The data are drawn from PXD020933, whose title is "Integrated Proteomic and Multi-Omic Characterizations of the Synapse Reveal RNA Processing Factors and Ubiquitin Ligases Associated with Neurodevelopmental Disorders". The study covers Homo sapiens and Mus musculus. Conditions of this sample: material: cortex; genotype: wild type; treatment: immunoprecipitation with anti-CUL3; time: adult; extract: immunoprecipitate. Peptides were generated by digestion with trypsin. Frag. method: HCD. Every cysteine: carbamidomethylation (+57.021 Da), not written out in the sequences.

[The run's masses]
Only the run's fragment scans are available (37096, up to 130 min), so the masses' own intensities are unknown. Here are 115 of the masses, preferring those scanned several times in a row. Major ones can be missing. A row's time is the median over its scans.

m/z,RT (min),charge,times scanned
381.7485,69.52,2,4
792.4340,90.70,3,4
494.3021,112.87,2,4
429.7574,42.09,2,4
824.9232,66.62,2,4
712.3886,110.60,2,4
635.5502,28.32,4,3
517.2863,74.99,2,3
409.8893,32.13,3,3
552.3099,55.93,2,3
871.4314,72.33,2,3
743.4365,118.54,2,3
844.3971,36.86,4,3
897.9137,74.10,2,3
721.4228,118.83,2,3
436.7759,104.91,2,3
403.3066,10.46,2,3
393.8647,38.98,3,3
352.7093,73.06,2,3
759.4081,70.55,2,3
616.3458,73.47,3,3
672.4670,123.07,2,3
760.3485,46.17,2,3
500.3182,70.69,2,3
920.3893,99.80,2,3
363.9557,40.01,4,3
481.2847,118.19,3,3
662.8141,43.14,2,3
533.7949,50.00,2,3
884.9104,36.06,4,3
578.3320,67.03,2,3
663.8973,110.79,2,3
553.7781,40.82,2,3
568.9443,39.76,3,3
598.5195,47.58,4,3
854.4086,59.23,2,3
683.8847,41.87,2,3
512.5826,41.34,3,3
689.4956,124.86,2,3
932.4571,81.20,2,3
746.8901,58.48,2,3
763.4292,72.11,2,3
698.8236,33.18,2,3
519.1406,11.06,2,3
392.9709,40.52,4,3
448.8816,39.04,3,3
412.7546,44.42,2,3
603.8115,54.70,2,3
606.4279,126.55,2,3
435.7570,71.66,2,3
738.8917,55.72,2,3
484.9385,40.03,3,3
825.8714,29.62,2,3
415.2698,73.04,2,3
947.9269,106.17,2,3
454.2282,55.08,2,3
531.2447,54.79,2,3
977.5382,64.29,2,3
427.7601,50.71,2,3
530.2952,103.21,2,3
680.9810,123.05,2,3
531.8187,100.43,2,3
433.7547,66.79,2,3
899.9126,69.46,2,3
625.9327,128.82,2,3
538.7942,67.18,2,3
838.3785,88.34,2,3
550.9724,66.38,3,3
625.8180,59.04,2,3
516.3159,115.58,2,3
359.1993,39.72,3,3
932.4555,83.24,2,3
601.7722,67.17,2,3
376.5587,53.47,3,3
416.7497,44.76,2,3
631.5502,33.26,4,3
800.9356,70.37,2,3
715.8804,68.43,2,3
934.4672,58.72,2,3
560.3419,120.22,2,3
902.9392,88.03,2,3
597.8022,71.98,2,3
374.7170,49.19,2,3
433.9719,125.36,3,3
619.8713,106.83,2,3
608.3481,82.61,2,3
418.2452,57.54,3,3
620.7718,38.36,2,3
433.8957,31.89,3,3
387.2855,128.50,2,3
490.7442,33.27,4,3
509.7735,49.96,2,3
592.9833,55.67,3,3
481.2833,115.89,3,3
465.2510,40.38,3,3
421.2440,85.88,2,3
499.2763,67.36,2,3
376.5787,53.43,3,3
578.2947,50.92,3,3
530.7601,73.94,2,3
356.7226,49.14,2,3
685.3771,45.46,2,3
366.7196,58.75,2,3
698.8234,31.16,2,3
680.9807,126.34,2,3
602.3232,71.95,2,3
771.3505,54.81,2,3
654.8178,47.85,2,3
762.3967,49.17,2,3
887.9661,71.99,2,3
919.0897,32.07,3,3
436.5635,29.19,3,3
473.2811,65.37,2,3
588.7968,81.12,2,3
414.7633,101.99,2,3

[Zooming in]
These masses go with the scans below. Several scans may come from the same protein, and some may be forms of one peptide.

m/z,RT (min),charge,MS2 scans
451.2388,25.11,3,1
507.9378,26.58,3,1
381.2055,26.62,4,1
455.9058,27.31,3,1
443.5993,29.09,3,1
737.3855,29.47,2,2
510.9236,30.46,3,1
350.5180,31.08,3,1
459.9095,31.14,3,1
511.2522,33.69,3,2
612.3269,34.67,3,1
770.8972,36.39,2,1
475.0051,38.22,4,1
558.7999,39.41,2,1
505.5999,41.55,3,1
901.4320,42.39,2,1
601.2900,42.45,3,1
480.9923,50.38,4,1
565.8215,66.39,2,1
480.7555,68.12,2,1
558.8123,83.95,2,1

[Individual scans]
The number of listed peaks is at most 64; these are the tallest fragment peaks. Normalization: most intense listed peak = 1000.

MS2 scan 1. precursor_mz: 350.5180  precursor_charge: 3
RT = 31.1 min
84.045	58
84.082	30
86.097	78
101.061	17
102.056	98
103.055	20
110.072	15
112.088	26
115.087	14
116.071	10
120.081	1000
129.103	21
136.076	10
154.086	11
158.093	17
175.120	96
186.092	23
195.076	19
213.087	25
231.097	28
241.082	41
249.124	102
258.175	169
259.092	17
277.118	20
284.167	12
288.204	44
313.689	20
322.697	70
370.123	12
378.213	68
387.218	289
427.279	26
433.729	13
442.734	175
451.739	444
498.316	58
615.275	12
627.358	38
Peak assignments:
  175.12 y1
  288.20 y2
  258.18 y4²⁺
  322.70 y5²⁺
  387.22 y6²⁺
  451.74 y7²⁺
  277.12 b2
  158.09 y1-NH3
  427.28 y3-NH3
  498.32 y4-NH3
  627.36 y5-NH3
  313.69 y5-H2O²⁺
  378.21 y6-H2O²⁺
  442.73 y7-H2O²⁺
  249.12 a2
  231.10 int(EE-CO)
  241.08 int(EE-H2O)
  259.09 int(EE)
  84.05 imm. E-H2O
  86.10 imm. L/I
  102.06 imm. E
  112.09 imm. R-NH3
  120.08 imm. F
Proposed sequence: FEEEARLR, near certain, 99%

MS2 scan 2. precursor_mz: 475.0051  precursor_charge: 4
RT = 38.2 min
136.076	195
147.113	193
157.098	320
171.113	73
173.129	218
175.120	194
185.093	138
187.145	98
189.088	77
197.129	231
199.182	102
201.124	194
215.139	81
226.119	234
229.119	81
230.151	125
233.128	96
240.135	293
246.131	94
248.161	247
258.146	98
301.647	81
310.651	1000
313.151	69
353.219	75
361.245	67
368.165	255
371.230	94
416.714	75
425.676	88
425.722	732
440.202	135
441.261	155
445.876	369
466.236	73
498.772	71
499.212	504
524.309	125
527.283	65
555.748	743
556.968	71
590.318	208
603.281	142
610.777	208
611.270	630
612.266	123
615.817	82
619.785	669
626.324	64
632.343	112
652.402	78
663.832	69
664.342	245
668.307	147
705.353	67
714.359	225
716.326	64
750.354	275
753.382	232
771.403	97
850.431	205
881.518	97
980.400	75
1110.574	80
Peak assignments:
  147.11 y1
  248.16 y2
  361.25 y3
  524.31 y4
  652.40 y5
  881.52 y8
  441.26 y8²⁺
  498.77 y9²⁺
  527.28 y10²⁺
  1110.57 y11
  663.83 y13²⁺
  714.36 y14²⁺
  556.97 y16³⁺
  229.12 b2
  230.15 y2-H2O
  705.35 y14-H2O²⁺
  201.12 a2
  136.08 imm. Y
Proposed sequence: VEKITSEGGDGATKYITK, near certain, 99%

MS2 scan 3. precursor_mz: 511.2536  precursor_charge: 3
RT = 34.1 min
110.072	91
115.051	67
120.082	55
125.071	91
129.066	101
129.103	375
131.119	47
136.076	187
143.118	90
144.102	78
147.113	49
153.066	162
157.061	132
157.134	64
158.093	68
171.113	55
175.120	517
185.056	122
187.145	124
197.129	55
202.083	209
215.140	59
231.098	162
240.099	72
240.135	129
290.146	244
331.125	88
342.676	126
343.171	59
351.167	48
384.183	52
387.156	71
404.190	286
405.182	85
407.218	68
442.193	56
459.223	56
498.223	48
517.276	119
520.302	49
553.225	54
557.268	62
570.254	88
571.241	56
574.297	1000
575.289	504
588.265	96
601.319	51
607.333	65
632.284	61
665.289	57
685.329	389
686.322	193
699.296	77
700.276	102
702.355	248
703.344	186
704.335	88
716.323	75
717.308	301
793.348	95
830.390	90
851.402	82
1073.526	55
Peak assignments:
  175.12 y1
  290.15 y2
  404.19 y3
  517.28 y4
  574.30 y5
  702.36 y6
  1073.53 y9
  601.32 y10²⁺
  202.08 b2
  331.13 b3
  459.22 b4
  588.27 b5
  717.31 b6
  830.39 b7
  158.09 y1-NH3
  557.27 y5-NH3
  685.33 y6-NH3
  342.68 y6-H2O²⁺
  343.17 y6-NH3²⁺
  185.06 b2-NH3
  442.19 b4-NH3
  570.25 b5-H2O
  571.24 b5-NH3
  699.30 b6-H2O
  700.28 b6-NH3
  143.12 int(GL-CO)
  171.11 int(GL)
Proposed sequence: SNEKEQ(deam)LQGLNDR, near certain, 98%

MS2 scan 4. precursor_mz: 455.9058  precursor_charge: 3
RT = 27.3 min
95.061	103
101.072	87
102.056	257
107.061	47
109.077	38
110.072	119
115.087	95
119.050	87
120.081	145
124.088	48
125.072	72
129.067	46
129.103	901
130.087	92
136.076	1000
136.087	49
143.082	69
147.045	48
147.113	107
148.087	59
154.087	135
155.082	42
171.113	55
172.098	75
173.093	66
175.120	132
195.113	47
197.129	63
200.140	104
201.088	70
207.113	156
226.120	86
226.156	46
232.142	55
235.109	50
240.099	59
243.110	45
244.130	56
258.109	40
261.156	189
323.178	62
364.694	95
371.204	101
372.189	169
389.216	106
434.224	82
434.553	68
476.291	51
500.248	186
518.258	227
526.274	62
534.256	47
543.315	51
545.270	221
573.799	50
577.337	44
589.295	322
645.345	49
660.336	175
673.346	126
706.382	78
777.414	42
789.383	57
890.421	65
Peak assignments:
  147.11 y1
  261.16 y2
  389.22 y3
  195.11 y3²⁺
  518.26 y4
  589.30 y5
  660.34 y6
  789.38 y7
  890.42 y8
  235.11 b2
  476.29 b4
  577.34 b5
  706.38 b6
  777.41 b7
  129.10 y1-H2O
  130.09 y1-NH3
  244.13 y2-NH3
  371.20 y3-H2O
  372.19 y3-NH3
  500.25 y4-H2O
  207.11 a2
  115.09 int(AA-CO)
  143.08 int(AA)
  173.09 int(EA-CO)
  200.14 int(AK)
  201.09 int(EA)
  240.10 int(EQ-H2O)
  243.11 int(QN)
  258.11 int(EQ)
  101.07 imm. Q
  102.06 imm. E
  136.08 imm. Y
Proposed sequence: YAKLTEAAEQNK, near certain, 99%

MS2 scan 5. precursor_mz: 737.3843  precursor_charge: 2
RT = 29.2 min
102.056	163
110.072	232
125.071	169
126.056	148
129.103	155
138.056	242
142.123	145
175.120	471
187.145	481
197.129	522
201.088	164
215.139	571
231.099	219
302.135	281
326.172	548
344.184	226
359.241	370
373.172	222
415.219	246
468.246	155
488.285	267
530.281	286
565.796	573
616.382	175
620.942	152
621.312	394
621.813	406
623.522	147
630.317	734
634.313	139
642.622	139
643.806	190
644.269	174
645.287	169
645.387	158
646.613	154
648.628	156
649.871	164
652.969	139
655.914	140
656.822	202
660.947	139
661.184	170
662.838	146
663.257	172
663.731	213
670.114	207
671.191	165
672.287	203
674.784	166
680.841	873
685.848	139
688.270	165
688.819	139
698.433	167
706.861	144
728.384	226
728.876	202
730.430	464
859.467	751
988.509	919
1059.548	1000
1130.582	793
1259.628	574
Peak assignments:
  175.12 y1
  359.24 y3
  488.29 y4
  616.38 y5
  730.43 y6
  859.47 y7
  988.51 y8
  1059.55 y9
  530.28 y9²⁺
  1130.58 y10
  565.80 y10²⁺
  1259.63 y11
  630.32 y11²⁺
  680.84 y12²⁺
  215.14 b2
  344.18 b3
  415.22 b4
  621.31 y11-H2O²⁺
  197.13 b2-H2O
  326.17 b3-H2O
  468.25 b5-H2O
  187.15 a2
  728.38 p-H2O²⁺
  728.88 p-NH3²⁺
  201.09 int(EA)
  231.10 int(TE)
  302.14 int(TEA)
  373.17 int(TEAA)
  102.06 imm. E
  621.81 y11-H2O²⁺ iso1
Proposed sequence: LTEAAEQ(deam)NKEAIR, very likely, 95%

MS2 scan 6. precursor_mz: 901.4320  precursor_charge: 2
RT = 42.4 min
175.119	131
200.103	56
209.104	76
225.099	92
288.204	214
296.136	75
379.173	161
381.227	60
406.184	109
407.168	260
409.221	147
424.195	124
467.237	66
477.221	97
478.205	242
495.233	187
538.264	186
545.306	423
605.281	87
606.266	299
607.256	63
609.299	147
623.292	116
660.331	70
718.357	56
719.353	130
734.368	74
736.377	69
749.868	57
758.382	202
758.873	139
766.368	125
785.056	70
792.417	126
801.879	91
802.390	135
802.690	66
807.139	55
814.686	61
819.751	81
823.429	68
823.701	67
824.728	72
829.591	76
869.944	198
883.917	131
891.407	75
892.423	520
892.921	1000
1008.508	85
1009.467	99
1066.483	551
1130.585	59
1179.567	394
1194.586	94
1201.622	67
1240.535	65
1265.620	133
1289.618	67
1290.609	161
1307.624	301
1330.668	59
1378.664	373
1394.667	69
Peak assignments:
  175.12 y1
  288.20 y2
  545.31 y4
  660.33 y5
  1009.47 y8
  1066.48 y9
  1179.57 y10
  1307.62 y11
  1378.66 y12
  801.88 y14²⁺
  200.10 b2
  424.20 b4
  495.23 b5
  623.29 b6
  736.38 b7
  1289.62 y11-H2O
  1290.61 y11-NH3
  406.18 b4-H2O
  407.17 b4-NH3
  477.22 b5-H2O
  478.21 b5-NH3
  605.28 b6-H2O
  606.27 b6-NH3
  719.35 b7-NH3
  1240.54 b12-NH3
  467.24 a5
  892.42 p-H2O²⁺
  892.92 p-NH3²⁺
  209.10 int(HA)
  225.10 int(SH)
  296.14 int(ASH)
Proposed sequence: QASHAQLGDAYDQEIR, near certain, 99%

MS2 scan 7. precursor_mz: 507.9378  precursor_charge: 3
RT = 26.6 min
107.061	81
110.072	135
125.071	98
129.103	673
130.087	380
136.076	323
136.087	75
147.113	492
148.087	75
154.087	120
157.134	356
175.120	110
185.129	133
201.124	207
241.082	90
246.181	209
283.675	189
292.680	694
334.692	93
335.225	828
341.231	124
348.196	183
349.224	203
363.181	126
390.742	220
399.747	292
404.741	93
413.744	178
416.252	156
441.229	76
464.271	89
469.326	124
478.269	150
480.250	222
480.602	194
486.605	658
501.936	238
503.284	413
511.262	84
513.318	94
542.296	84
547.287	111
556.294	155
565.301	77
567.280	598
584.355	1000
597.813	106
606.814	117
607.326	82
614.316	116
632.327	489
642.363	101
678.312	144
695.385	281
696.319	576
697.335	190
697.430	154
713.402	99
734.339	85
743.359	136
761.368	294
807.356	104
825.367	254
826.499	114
Peak assignments:
  147.11 y1
  246.18 y2
  480.25 y4
  567.28 y5
  696.32 y6
  825.37 y7
  185.13 b2
  341.23 b3
  469.33 b4
  584.36 b5
  292.68 b5²⁺
  697.43 b6
  349.22 b6²⁺
  413.74 b7²⁺
  478.27 b8²⁺
  565.30 b10²⁺
  129.10 y1-H2O
  130.09 y1-NH3
  416.25 y4-CH4SO
  503.28 y5-CH4SO
  632.33 y6-CH4SO
  678.31 y6-H2O
  761.37 y7-CH4SO
  807.36 y7-H2O
  283.68 b5-H2O²⁺
  404.74 b7-H2O²⁺
  556.29 b10-H2O²⁺
  157.13 a2
  486.61 p-CH4SO³⁺
  501.94 p-H2O³⁺
  513.32 int(LRKD)
Proposed sequence: ALRKDIEESSM(ox)VK, near certain, 99%

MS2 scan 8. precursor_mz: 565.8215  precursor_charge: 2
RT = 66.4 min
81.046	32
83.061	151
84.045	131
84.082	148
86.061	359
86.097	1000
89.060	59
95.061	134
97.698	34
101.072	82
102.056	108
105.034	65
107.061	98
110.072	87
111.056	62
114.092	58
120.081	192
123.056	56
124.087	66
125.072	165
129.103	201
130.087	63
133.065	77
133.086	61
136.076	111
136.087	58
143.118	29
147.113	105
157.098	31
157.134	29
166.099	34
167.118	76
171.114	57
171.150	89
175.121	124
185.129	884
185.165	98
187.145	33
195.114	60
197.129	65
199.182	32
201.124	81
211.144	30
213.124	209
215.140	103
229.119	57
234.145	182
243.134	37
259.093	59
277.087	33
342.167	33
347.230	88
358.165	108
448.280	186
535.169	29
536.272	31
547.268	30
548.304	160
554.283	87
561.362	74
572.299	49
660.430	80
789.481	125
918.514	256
Peak assignments:
  147.11 y1
  234.15 y2
  347.23 y3
  448.28 y4
  561.36 y5
  660.43 y6
  789.48 y7
  918.51 y8
  213.12 b2
  342.17 b3
  129.10 y1-H2O
  130.09 y1-NH3
  195.11 b2-H2O
  86.06 a1
  185.13 a2
  187.15 int(IT-CO)
  197.13 int(IT-H2O)
  201.12 int(IS)
  215.14 int(IT)
  229.12 int(VE)
  259.09 int(EE)
  84.05 imm. E-H2O
  84.08 imm. K-NH3
  86.10 imm. L/I
  102.06 imm. E
Proposed sequence: (ac)-AVEEVITISK, likely, 80%

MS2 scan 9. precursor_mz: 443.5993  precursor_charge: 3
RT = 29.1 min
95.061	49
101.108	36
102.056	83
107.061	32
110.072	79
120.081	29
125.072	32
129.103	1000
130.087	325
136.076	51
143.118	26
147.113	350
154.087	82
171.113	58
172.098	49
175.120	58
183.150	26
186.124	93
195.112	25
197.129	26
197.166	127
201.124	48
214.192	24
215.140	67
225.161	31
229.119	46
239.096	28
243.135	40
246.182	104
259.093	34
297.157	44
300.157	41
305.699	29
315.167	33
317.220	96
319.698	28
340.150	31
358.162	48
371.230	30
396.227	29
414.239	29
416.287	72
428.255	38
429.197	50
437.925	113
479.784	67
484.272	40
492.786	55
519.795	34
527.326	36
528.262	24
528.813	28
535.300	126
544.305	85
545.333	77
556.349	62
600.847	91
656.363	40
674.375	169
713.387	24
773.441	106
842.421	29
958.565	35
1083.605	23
Peak assignments:
  147.11 y1
  246.18 y2
  317.22 y3
  416.29 y4
  545.33 y5
  674.38 y6
  773.44 y7
  958.57 y9
  479.78 y9²⁺
  544.31 y10²⁺
  600.85 y11²⁺
  371.23 b3
  428.26 b4
  556.35 b5
  1083.61 b10
  129.10 y1-H2O
  130.09 y1-NH3
  527.33 y5-H2O
  656.36 y6-H2O
  535.30 y10-H2O²⁺
  225.16 b2-NH3
  319.70 b6-NH3²⁺
  101.11 a1
  214.19 a2
  437.93 p-NH3³⁺
  143.12 int(VA-CO)
  171.11 int(VA)
  186.12 int(GK)
  201.12 int(VE-CO)
  215.14 int(IE-CO)
  229.12 int(VE)
  243.14 int(IE)
  259.09 int(EE)
  297.16 int(EGK-H2O)
  300.16 int(IEG)
  315.17 int(EGK)
  340.15 int(VEE-H2O)
  358.16 int(VEE)
  414.24 int(EGKV)
  429.20 int(EEVA)
  102.06 imm. E
Proposed sequence: KIEGKVEEVAVK, near certain, 99%

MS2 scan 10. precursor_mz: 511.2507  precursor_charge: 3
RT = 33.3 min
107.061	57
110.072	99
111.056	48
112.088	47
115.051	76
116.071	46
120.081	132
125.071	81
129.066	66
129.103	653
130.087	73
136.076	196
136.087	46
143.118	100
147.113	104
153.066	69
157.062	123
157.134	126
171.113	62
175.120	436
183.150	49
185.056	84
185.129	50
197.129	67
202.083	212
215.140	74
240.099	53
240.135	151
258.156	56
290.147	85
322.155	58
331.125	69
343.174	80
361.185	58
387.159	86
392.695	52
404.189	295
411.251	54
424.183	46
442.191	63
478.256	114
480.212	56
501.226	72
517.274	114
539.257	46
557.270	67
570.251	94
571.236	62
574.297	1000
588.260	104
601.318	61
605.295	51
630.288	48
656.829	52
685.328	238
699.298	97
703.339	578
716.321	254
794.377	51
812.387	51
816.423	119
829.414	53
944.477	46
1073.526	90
The same precursor as scan 3. A modification may sit on another residue here, which would move the fragments between the two sites. Recurring here: that scan's b5, y1, y2, y3, y4, y5, y9 and y10²⁺.
Peak assignments:
  175.12 y1
  290.15 y2
  404.19 y3
  517.27 y4
  574.30 y5
  703.34 y6
  816.42 y7
  944.48 y8
  1073.53 y9
  601.32 y10²⁺
  202.08 b2
  331.13 b3
  588.26 b5
  716.32 b6
  829.41 b7
  387.16 y3-NH3
  557.27 y5-NH3
  685.33 y6-H2O
  656.83 y11-H2O²⁺
  185.06 b2-NH3
  442.19 b4-NH3
  570.25 b5-H2O
  571.24 b5-NH3
  699.30 b6-NH3
  812.39 b7-NH3
  143.12 int(GL-CO)
  171.11 int(GL)
  112.09 imm. R-NH3
Proposed sequence: SNEKEQLQ(deam)GLNDR, near certain, 99%

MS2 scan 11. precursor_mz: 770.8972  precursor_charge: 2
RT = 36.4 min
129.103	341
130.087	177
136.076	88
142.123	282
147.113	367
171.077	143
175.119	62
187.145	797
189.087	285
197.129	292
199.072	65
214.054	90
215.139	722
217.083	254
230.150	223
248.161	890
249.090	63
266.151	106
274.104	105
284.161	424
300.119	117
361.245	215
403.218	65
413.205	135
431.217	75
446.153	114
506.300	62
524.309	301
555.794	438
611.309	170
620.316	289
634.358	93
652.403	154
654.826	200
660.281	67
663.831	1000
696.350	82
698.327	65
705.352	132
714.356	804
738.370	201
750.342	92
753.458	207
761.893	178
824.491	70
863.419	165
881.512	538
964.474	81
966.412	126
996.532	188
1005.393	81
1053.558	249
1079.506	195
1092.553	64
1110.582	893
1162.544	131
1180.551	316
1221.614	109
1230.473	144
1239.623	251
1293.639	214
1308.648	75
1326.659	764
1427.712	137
Compared with scan 2, this peptide measures about 356.21 Da lighter. Shared peaks include that scan's y2, y3, y4, y5, y8, y11, y13²⁺ and y14²⁺.
Peak assignments:
  147.11 y1
  248.16 y2
  361.25 y3
  524.31 y4
  652.40 y5
  753.46 y6
  824.49 y7
  881.51 y8
  996.53 y9
  1053.56 y10
  1110.58 y11
  555.79 y11²⁺
  1239.62 y12
  620.32 y12²⁺
  1326.66 y13
  663.83 y13²⁺
  1427.71 y14
  714.36 y14²⁺
  215.14 b2
  431.22 b4
  660.28 b7
  1180.55 b12
  1293.64 b13
  129.10 y1-H2O
  130.09 y1-NH3
  230.15 y2-H2O
  506.30 y4-H2O
  1221.61 y12-H2O
  611.31 y12-H2O²⁺
  1308.65 y13-H2O
  654.83 y13-H2O²⁺
  705.35 y14-H2O²⁺
  197.13 b2-H2O
  284.16 b3-H2O
  413.21 b4-H2O
  1162.54 b12-H2O
  187.15 a2
  403.22 a4
  761.89 p-H2O²⁺
  171.08 int(TS-H2O)
  189.09 int(TS)
  199.07 int(SE-H2O)
  217.08 int(SE)
  274.10 int(SEG)
  136.08 imm. Y
Proposed sequence: ITSEGGDGATKYITK, near certain, 99%

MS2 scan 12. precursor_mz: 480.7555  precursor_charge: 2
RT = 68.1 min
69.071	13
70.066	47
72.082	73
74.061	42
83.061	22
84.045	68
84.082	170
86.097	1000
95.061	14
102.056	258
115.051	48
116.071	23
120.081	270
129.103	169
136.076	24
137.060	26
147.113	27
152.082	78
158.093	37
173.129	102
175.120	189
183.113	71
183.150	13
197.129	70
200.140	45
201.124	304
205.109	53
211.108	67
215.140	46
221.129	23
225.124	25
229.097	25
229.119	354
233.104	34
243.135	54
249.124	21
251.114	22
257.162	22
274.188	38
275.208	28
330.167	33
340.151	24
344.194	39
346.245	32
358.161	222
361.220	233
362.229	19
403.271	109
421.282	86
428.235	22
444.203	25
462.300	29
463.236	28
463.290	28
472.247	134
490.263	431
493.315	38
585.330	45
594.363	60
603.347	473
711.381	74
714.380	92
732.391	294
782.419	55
Peak assignments:
  175.12 y1
  274.19 y2
  361.22 y3
  490.26 y4
  603.35 y5
  732.39 y6
  229.12 b2
  358.16 b3
  158.09 y1-NH3
  257.16 y2-NH3
  344.19 y3-NH3
  714.38 y6-H2O
  211.11 b2-H2O
  340.15 b3-H2O
  201.12 a2
  330.17 a3
  215.14 int(IE-CO)
  225.12 int(IE-H2O)
  243.14 int(IE)
  72.08 imm. V
  84.05 imm. E-H2O
  86.10 imm. L/I
  102.06 imm. E
Proposed sequence: (fo)-SIELESVR, likely, 75%; alternatively S(fo)IELESVR, long shot, 10%
Same sequence; the site is what is uncertain.

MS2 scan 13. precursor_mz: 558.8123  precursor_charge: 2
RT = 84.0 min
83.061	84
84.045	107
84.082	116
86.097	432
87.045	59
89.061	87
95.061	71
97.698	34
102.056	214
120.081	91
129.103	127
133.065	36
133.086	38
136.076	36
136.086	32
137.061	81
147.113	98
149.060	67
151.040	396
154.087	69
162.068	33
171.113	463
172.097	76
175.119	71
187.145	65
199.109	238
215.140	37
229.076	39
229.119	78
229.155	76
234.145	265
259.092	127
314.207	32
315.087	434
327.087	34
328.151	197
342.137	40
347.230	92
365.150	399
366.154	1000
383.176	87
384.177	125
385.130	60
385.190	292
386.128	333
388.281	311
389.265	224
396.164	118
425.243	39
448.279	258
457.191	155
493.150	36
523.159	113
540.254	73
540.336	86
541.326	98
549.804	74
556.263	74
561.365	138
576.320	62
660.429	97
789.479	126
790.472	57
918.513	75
Peak assignments:
  147.11 y1
  234.15 y2
  347.23 y3
  448.28 y4
  561.37 y5
  660.43 y6
  789.48 y7
  918.51 y8
  199.11 b2
  328.15 b3
  457.19 b4
  556.26 b5
  129.10 y1-H2O
  171.11 a2
  549.80 p-H2O²⁺
  314.21 int(VIT)
  84.05 imm. E-H2O
  84.08 imm. K-NH3
  86.10 imm. L/I
  102.06 imm. E
Proposed sequence: (fo)-AVEEVITISK, very likely, 90%

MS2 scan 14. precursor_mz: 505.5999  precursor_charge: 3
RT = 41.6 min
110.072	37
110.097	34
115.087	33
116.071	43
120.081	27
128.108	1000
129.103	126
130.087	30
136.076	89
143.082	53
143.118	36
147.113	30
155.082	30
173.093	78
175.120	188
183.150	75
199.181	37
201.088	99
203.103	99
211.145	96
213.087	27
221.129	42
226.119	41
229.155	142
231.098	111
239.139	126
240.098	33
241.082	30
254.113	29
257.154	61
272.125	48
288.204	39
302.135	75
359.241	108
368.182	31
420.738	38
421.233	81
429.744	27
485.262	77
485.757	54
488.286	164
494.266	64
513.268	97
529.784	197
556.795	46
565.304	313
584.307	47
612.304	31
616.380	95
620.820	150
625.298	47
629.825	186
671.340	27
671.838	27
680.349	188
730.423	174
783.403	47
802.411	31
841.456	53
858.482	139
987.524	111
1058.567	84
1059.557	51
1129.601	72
Compared with scan 5, the neutral mass is about 41.02 Da heavier. The peaks in common include scan 5's y1, y3, y4, y5 and y6.
Peak assignments:
  175.12 y1
  288.20 y2
  359.24 y3
  488.29 y4
  616.38 y5
  730.42 y6
  858.48 y7
  429.74 y7²⁺
  987.52 y8
  494.27 y8²⁺
  1058.57 y9
  529.78 y9²⁺
  1129.60 y10
  565.30 y10²⁺
  629.83 y11²⁺
  680.35 y12²⁺
  257.15 b2
  841.46 y7-NH3
  420.74 y7-H2O²⁺
  421.23 y7-NH3²⁺
  485.26 y8-H2O²⁺
  485.76 y8-NH3²⁺
  556.80 y10-NH3²⁺
  620.82 y11-H2O²⁺
  671.34 y12-H2O²⁺
  671.84 y12-NH3²⁺
  239.14 b2-H2O
  368.18 b3-H2O
  128.11 a1
  229.16 a2
  115.09 int(AA-CO)
  143.08 int(AA)
  173.09 int(EA-CO)
  201.09 int(EA)
  203.10 int(TE-CO)
  213.09 int(TE-H2O)
  231.10 int(TE)
  254.11 int(EAA-H2O)
  272.13 int(EAA)
  302.14 int(TEA)
Proposed sequence: (ac)-LTEAAEQNKEAIR, very likely, 85%

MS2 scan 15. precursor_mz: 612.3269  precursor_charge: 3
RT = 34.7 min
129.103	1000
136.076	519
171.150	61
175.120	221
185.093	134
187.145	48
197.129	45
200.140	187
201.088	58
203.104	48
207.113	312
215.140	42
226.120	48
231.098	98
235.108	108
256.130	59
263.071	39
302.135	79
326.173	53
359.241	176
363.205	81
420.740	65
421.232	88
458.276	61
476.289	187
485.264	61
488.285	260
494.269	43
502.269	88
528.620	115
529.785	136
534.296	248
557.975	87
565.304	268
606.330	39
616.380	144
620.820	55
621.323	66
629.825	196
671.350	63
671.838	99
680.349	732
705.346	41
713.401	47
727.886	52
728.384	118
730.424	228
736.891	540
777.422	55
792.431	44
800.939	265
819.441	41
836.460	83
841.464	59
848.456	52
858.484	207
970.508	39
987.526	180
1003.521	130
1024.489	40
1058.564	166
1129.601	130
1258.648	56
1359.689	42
Relative to scan 4, this peptide measures about 469.26 Da heavier. Recurring here: scan 4's b2, b4 and b7. Shifted by that mass: that scan's y1 to 616.38 (y5 here), y2 to 730.42 (y6 here), y3 to 858.48 (y7 here), y4 to 987.53 (y8 here), y5 to 1058.56 (y9 here).
Peak assignments:
  175.12 y1
  359.24 y3
  488.29 y4
  616.38 y5
  730.42 y6
  858.48 y7
  987.53 y8
  494.27 y8²⁺
  1058.56 y9
  529.79 y9²⁺
  1129.60 y10
  565.30 y10²⁺
  1258.65 y11
  629.83 y11²⁺
  1359.69 y12
  680.35 y12²⁺
  736.89 y13²⁺
  800.94 y14²⁺
  534.30 y14³⁺
  836.46 y15²⁺
  557.98 y15³⁺
  235.11 b2
  363.21 b3
  476.29 b4
  777.42 b7
  848.46 b8
  713.40 y6-NH3
  841.46 y7-NH3
  420.74 y7-H2O²⁺
  421.23 y7-NH3²⁺
  970.51 y8-NH3
  485.26 y8-H2O²⁺
  620.82 y11-H2O²⁺
  671.35 y12-H2O²⁺
  671.84 y12-NH3²⁺
  727.89 y13-H2O²⁺
  728.38 y13-NH3²⁺
  792.43 y14-NH3²⁺
  458.28 b4-H2O
  207.11 a2
  606.33 p-H2O³⁺
  187.15 int(LT-CO)
  197.13 int(LT-H2O)
  200.14 int(AK)
  201.09 int(EA)
  203.10 int(TE-CO)
  215.14 int(LT)
  231.10 int(TE)
  302.14 int(TEA)
  136.08 imm. Y
  621.32 y11-H2O²⁺ iso1
Proposed sequence: YAKLTEAAEQNKEAIR, near certain, 99%

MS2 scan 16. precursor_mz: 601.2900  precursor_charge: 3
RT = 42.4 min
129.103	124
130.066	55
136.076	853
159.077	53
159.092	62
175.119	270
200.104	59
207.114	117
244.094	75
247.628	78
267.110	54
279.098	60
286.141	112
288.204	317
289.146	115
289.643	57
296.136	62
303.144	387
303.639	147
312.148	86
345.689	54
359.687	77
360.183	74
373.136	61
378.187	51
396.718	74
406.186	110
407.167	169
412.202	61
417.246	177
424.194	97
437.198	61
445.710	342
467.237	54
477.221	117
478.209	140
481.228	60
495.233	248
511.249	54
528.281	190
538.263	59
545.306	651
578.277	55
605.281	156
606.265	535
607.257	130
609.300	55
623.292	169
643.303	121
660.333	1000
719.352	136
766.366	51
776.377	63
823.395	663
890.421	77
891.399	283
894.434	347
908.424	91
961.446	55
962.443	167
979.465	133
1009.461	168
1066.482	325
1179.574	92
The same neutral mass as scan 6, at another charge and at about the same time. Recurring here: that scan's b6, y1, y2, y4, y5, y8, y9 and y10.
Peak assignments:
  175.12 y1
  288.20 y2
  417.25 y3
  545.31 y4
  660.33 y5
  823.40 y6
  412.20 y6²⁺
  894.43 y7
  1009.46 y8
  1066.48 y9
  1179.57 y10
  200.10 b2
  424.19 b4
  495.23 b5
  623.29 b6
  312.15 b6²⁺
  908.42 b9
  979.47 b10
  528.28 y4-NH3
  643.30 y5-NH3
  406.19 b4-H2O
  407.17 b4-NH3
  477.22 b5-H2O
  478.21 b5-NH3
  605.28 b6-H2O
  606.27 b6-NH3
  303.14 b6-H2O²⁺
  303.64 b6-NH3²⁺
  719.35 b7-NH3
  359.69 b7-H2O²⁺
  776.38 b8-NH3
  890.42 b9-H2O
  891.40 b9-NH3
  445.71 b9-H2O²⁺
  961.45 b10-H2O
  962.44 b10-NH3
  481.23 b10-H2O²⁺
  467.24 a5
  159.08 int(AS)
  244.09 int(DQ)
  279.10 int(YD)
  286.14 int(LGD)
  296.14 int(ASH)
  373.14 int(DQE)
  136.08 imm. Y
Proposed sequence: QASHAQLGDAYDQEIR, near certain, 99%

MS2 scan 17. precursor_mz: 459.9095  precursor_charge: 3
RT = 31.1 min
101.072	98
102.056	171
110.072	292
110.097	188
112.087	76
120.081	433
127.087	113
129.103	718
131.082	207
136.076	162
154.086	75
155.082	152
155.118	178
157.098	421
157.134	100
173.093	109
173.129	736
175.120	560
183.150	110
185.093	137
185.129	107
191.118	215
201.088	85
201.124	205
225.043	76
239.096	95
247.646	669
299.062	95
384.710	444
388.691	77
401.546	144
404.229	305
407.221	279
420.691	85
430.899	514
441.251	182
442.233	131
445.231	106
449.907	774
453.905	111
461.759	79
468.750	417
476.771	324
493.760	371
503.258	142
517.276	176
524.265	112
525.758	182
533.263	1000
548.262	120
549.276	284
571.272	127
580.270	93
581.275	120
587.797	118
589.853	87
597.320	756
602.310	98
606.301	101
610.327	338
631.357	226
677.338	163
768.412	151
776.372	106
Peak assignments:
  175.12 y1
  247.65 y3²⁺
  404.23 y6²⁺
  468.75 y7²⁺
  597.32 y9²⁺
  185.09 b2
  157.10 b3²⁺
  442.23 b4
  571.27 b5
  602.31 b10²⁺
  606.30 y4-NH3
  677.34 y5-NH3
  524.27 y8-H2O²⁺
  453.91 p-H2O³⁺
  102.06 imm. E
  112.09 imm. R-NH3
  136.08 imm. Y
Proposed sequence: (+26)-SAKEEIAEYRR, toss-up, 50%

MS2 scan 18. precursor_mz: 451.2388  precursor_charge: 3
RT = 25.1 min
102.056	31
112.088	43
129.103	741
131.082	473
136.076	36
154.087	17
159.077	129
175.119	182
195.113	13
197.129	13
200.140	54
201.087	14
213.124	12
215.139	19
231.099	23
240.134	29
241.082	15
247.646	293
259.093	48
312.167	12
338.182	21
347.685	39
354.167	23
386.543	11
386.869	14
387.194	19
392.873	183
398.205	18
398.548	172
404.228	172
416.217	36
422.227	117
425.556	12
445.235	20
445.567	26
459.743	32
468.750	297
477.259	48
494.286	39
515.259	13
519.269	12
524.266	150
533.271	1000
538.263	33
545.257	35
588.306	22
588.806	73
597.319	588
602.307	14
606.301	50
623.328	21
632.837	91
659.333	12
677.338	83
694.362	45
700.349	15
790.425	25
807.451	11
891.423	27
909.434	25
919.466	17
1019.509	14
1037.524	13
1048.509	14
Peak assignments:
  175.12 y1
  494.29 y3
  247.65 y3²⁺
  623.33 y4
  312.17 y4²⁺
  694.36 y5
  347.69 y5²⁺
  807.45 y6
  404.23 y6²⁺
  468.75 y7²⁺
  533.27 y8²⁺
  597.32 y9²⁺
  398.55 y9³⁺
  632.84 y10²⁺
  422.23 y10³⁺
  159.08 b2
  416.22 b4
  545.26 b5
  477.26 y3-NH3
  606.30 y4-NH3
  677.34 y5-NH3
  790.43 y6-NH3
  919.47 y7-NH3
  459.74 y7-H2O²⁺
  1048.51 y8-NH3
  524.27 y8-H2O²⁺
  588.81 y9-NH3²⁺
  398.21 b4-H2O
  131.08 a2
  445.24 p-H2O³⁺
  445.57 p-NH3³⁺
  200.14 int(AK)
  201.09 int(AE)
  231.10 int(EE-CO)
  241.08 int(EE-H2O)
  259.09 int(EE)
  102.06 imm. E
  112.09 imm. R-NH3
  136.08 imm. Y
Proposed sequence: SAKEEIAEYRR, near certain, 99%

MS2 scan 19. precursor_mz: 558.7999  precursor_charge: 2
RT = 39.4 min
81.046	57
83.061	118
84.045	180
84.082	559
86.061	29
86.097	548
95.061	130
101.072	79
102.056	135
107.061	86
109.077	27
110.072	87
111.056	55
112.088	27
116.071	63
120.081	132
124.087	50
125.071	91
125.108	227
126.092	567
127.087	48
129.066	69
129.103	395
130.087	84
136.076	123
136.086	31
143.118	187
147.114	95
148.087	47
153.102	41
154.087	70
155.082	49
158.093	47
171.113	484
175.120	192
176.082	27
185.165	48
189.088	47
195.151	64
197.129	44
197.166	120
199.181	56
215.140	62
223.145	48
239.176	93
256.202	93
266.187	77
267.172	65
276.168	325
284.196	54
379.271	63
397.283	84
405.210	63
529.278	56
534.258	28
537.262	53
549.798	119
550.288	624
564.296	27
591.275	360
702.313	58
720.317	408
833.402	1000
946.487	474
Peak assignments:
  175.12 y1
  276.17 y2
  405.21 y3
  534.26 y4
  591.28 y5
  720.32 y6
  833.40 y7
  946.49 y8
  171.11 b1
  284.20 b2
  397.28 b3
  158.09 y1-NH3
  702.31 y6-H2O
  266.19 b2-H2O
  267.17 b2-NH3
  379.27 b3-H2O
  143.12 a1
  256.20 a2
  549.80 p-H2O²⁺
  550.29 p-NH3²⁺
  84.05 imm. E-H2O
  84.08 imm. K-NH3
  86.10 imm. L/I
  102.06 imm. E
  112.09 imm. R-NH3
Proposed sequence: (ac)-KLLEGEETR, very likely, 90%

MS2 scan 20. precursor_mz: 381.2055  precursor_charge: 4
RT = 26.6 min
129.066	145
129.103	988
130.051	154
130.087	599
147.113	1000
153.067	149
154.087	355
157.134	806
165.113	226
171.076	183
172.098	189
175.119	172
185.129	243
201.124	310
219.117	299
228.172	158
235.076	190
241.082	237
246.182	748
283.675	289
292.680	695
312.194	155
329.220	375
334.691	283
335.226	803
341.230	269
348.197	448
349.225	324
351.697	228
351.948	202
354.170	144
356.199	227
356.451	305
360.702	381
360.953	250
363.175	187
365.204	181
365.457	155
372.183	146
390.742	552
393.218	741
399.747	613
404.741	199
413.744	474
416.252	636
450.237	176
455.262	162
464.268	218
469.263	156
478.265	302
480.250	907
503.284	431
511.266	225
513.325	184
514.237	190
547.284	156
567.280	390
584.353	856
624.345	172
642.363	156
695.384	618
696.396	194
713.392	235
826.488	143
Same neutral mass as scan 7, at another charge and at about the same time. Recurring here: scan 7's b5²⁺, b6²⁺, b7²⁺, b8²⁺, y1, y2, y4 and y5.
Peak assignments:
  147.11 y1
  246.18 y2
  393.22 y3
  480.25 y4
  567.28 y5
  185.13 b2
  341.23 b3
  584.35 b5
  292.68 b5²⁺
  349.23 b6²⁺
  826.49 b7
  413.74 b7²⁺
  478.27 b8²⁺
  129.10 y1-H2O
  130.09 y1-NH3
  228.17 y2-H2O
  329.22 y3-CH4SO
  416.25 y4-CH4SO
  503.28 y5-CH4SO
  283.68 b5-H2O²⁺
  404.74 b7-H2O²⁺
  469.26 b8-H2O²⁺
  157.13 a2
  365.20 p-CH4SO⁴⁺
  235.08 int(SM(ox))
  365.46 p-CH4SO⁴⁺ iso1
Proposed sequence: ALRKDIEESSM(ox)VK, near certain, 99%

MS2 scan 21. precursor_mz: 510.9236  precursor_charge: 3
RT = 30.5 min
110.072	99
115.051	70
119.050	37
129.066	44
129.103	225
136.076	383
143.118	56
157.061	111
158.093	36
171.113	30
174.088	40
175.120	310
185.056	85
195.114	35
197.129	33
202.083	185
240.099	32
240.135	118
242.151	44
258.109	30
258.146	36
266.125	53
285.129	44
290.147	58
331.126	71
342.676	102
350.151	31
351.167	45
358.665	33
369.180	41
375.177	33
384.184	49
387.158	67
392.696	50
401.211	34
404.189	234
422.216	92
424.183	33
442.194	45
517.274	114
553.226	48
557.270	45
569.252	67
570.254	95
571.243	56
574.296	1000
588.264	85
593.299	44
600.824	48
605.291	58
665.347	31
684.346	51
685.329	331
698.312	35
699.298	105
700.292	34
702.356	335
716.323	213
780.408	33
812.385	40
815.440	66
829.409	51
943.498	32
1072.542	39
Compared with scan 10, this peptide measures about 0.98 Da lighter. Recurring here: scan 10's b5, b6, b7, y1, y2, y3, y4 and y5. Moved by the same mass, divided by the ion's charge: scan 10's y6 to 702.36, y7 to 815.44, y8 to 943.50, y9 to 1072.54, y10²⁺ to 600.82.
Peak assignments:
  175.12 y1
  290.15 y2
  404.19 y3
  517.27 y4
  574.30 y5
  702.36 y6
  815.44 y7
  943.50 y8
  1072.54 y9
  600.82 y10²⁺
  665.35 y11²⁺
  202.08 b2
  331.13 b3
  588.26 b5
  716.32 b6
  358.67 b6²⁺
  829.41 b7
  158.09 y1-NH3
  557.27 y5-NH3
  684.35 y6-H2O
  685.33 y6-NH3
  342.68 y6-H2O²⁺
  185.06 b2-NH3
  442.19 b4-NH3
  570.25 b5-H2O
  571.24 b5-NH3
  698.31 b6-H2O
  699.30 b6-NH3
  350.15 b6-NH3²⁺
  812.39 b7-NH3
  174.09 a2
  143.12 int(GL-CO)
  171.11 int(GL)
  240.10 int(EQ-H2O)
  240.14 int(EK-H2O)
  242.15 int(QL)
  258.11 int(EQ)
  258.15 int(EK)
Proposed sequence: SNEKEQLQGLNDR, near certain, 99%

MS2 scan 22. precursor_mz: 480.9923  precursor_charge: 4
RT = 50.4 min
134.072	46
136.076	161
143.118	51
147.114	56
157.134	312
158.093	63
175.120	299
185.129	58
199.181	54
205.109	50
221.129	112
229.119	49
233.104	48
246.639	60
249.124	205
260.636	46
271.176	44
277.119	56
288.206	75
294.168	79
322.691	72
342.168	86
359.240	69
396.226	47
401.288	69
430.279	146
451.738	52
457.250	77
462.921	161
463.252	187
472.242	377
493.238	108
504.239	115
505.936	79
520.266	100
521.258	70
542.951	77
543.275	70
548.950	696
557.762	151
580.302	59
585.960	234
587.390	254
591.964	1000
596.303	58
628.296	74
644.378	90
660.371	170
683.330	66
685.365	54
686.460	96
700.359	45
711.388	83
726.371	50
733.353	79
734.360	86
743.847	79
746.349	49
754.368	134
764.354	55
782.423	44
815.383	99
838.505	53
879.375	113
Against scan 1, this peptide measures about 871.41 Da heavier. The peaks in common include that scan's b2, y1 and y2.
Peak assignments:
  175.12 y1
  288.21 y2
  359.24 y3
  430.28 y4
  660.37 y6
  462.92 y12³⁺
  505.94 y13³⁺
  548.95 y14³⁺
  591.96 y15³⁺
  277.12 b2
  746.35 b12²⁺
  158.09 y1-NH3
  271.18 y2-NH3
  685.37 y12-NH3²⁺
  249.12 a2
  157.13 int(AI-CO)
  185.13 int(AI)
  463.25 y12³⁺ iso1
Proposed sequence: FEEEARLRDDTEAAIR, near certain, 99%
Probably mixed in: RHPEYAVSVLLR [z=3] - b2 294.17, y3 401.29, b4 520.27, y5 587.39, b5 683.33, y6 686.46, b6 754.37

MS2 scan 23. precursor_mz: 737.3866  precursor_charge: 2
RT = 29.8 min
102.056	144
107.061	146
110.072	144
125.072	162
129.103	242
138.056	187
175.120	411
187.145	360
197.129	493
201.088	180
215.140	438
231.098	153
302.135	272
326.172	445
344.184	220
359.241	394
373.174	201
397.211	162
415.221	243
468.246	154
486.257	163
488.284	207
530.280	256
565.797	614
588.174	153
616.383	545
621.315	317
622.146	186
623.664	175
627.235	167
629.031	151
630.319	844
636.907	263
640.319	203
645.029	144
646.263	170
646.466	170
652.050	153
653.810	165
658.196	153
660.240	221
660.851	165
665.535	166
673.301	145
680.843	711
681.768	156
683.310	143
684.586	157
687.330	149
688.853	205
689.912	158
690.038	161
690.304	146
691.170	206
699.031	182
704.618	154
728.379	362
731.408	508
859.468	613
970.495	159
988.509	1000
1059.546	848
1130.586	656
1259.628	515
Same precursor as scan 5. A modification may sit on another residue here, which would move the fragments between the two sites. Shared peaks include that scan's y8, y9, y9²⁺, y10, y10²⁺, y11, y11²⁺ and y12²⁺.
Peak assignments:
  175.12 y1
  359.24 y3
  488.28 y4
  616.38 y5
  731.41 y6
  859.47 y7
  988.51 y8
  1059.55 y9
  530.28 y9²⁺
  1130.59 y10
  565.80 y10²⁺
  1259.63 y11
  630.32 y11²⁺
  680.84 y12²⁺
  215.14 b2
  344.18 b3
  415.22 b4
  486.26 b5
  970.50 y8-H2O
  621.32 y11-H2O²⁺
  197.13 b2-H2O
  326.17 b3-H2O
  397.21 b4-H2O
  468.25 b5-H2O
  187.15 a2
  728.38 p-H2O²⁺
  201.09 int(EA)
  231.10 int(TE)
  302.14 int(TEA)
  373.17 int(N(deam)KE)
  102.06 imm. E
Proposed sequence: LTEAAEQN(deam)KEAIR, near certain, 98%

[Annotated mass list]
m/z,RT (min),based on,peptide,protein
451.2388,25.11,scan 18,SAKEEIAEYRR,Nefm
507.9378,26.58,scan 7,ALRKDIEESSM(ox)VK,Nefm
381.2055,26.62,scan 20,ALRKDIEESSM(ox)VK,Nefm
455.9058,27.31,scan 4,YAKLTEAAEQNK,Nefm
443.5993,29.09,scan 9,KIEGKVEEVAVK,Nefm
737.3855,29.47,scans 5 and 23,LTEAAEQN(deam)KEAIR,Nefm
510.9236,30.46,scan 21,SNEKEQLQGLNDR,Nefm
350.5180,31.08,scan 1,FEEEARLR,Nefm
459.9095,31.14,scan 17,(+26)-SAKEEIAEYRR (only a guess),"Nefm, if the peptide is right"
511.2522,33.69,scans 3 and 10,SNEKEQLQ(deam)GLNDR,Nefm
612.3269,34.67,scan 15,YAKLTEAAEQNKEAIR,Nefm
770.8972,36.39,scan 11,ITSEGGDGATKYITK,Nefm
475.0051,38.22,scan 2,VEKITSEGGDGATKYITK,Nefm
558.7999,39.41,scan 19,(ac)-KLLEGEETR,Nefm (or a close relative)
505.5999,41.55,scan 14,(ac)-LTEAAEQNKEAIR,Nefm
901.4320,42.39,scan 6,QASHAQLGDAYDQEIR,Nefm
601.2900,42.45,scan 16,QASHAQLGDAYDQEIR,Nefm
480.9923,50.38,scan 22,FEEEARLRDDTEAAIR,Nefm
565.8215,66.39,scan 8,(ac)-AVEEVITISK (uncertain),"Nefm, if the peptide is right"
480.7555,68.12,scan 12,(fo)-SIELESVR (site uncertain),Nefm
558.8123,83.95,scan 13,(fo)-AVEEVITISK,Nefm

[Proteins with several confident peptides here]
- Scans 1, 2, 3, 4, 5, 6, 7, 9, 10, 11, 12, 13, 14, 15, 16, 18, 19, 20, 21, 22 and 23: 15 peptides of Neurofilament medium polypeptide (Nefm, P08553). These scans cover residues 97-109, 138-153, 187-215, 294-320, 326-333, 401-409, 581-592, 675-684 and 790-807 of its 848 residues. 1 of the peptides could also come from a close relative. Scans 8 and 17 may belong here too.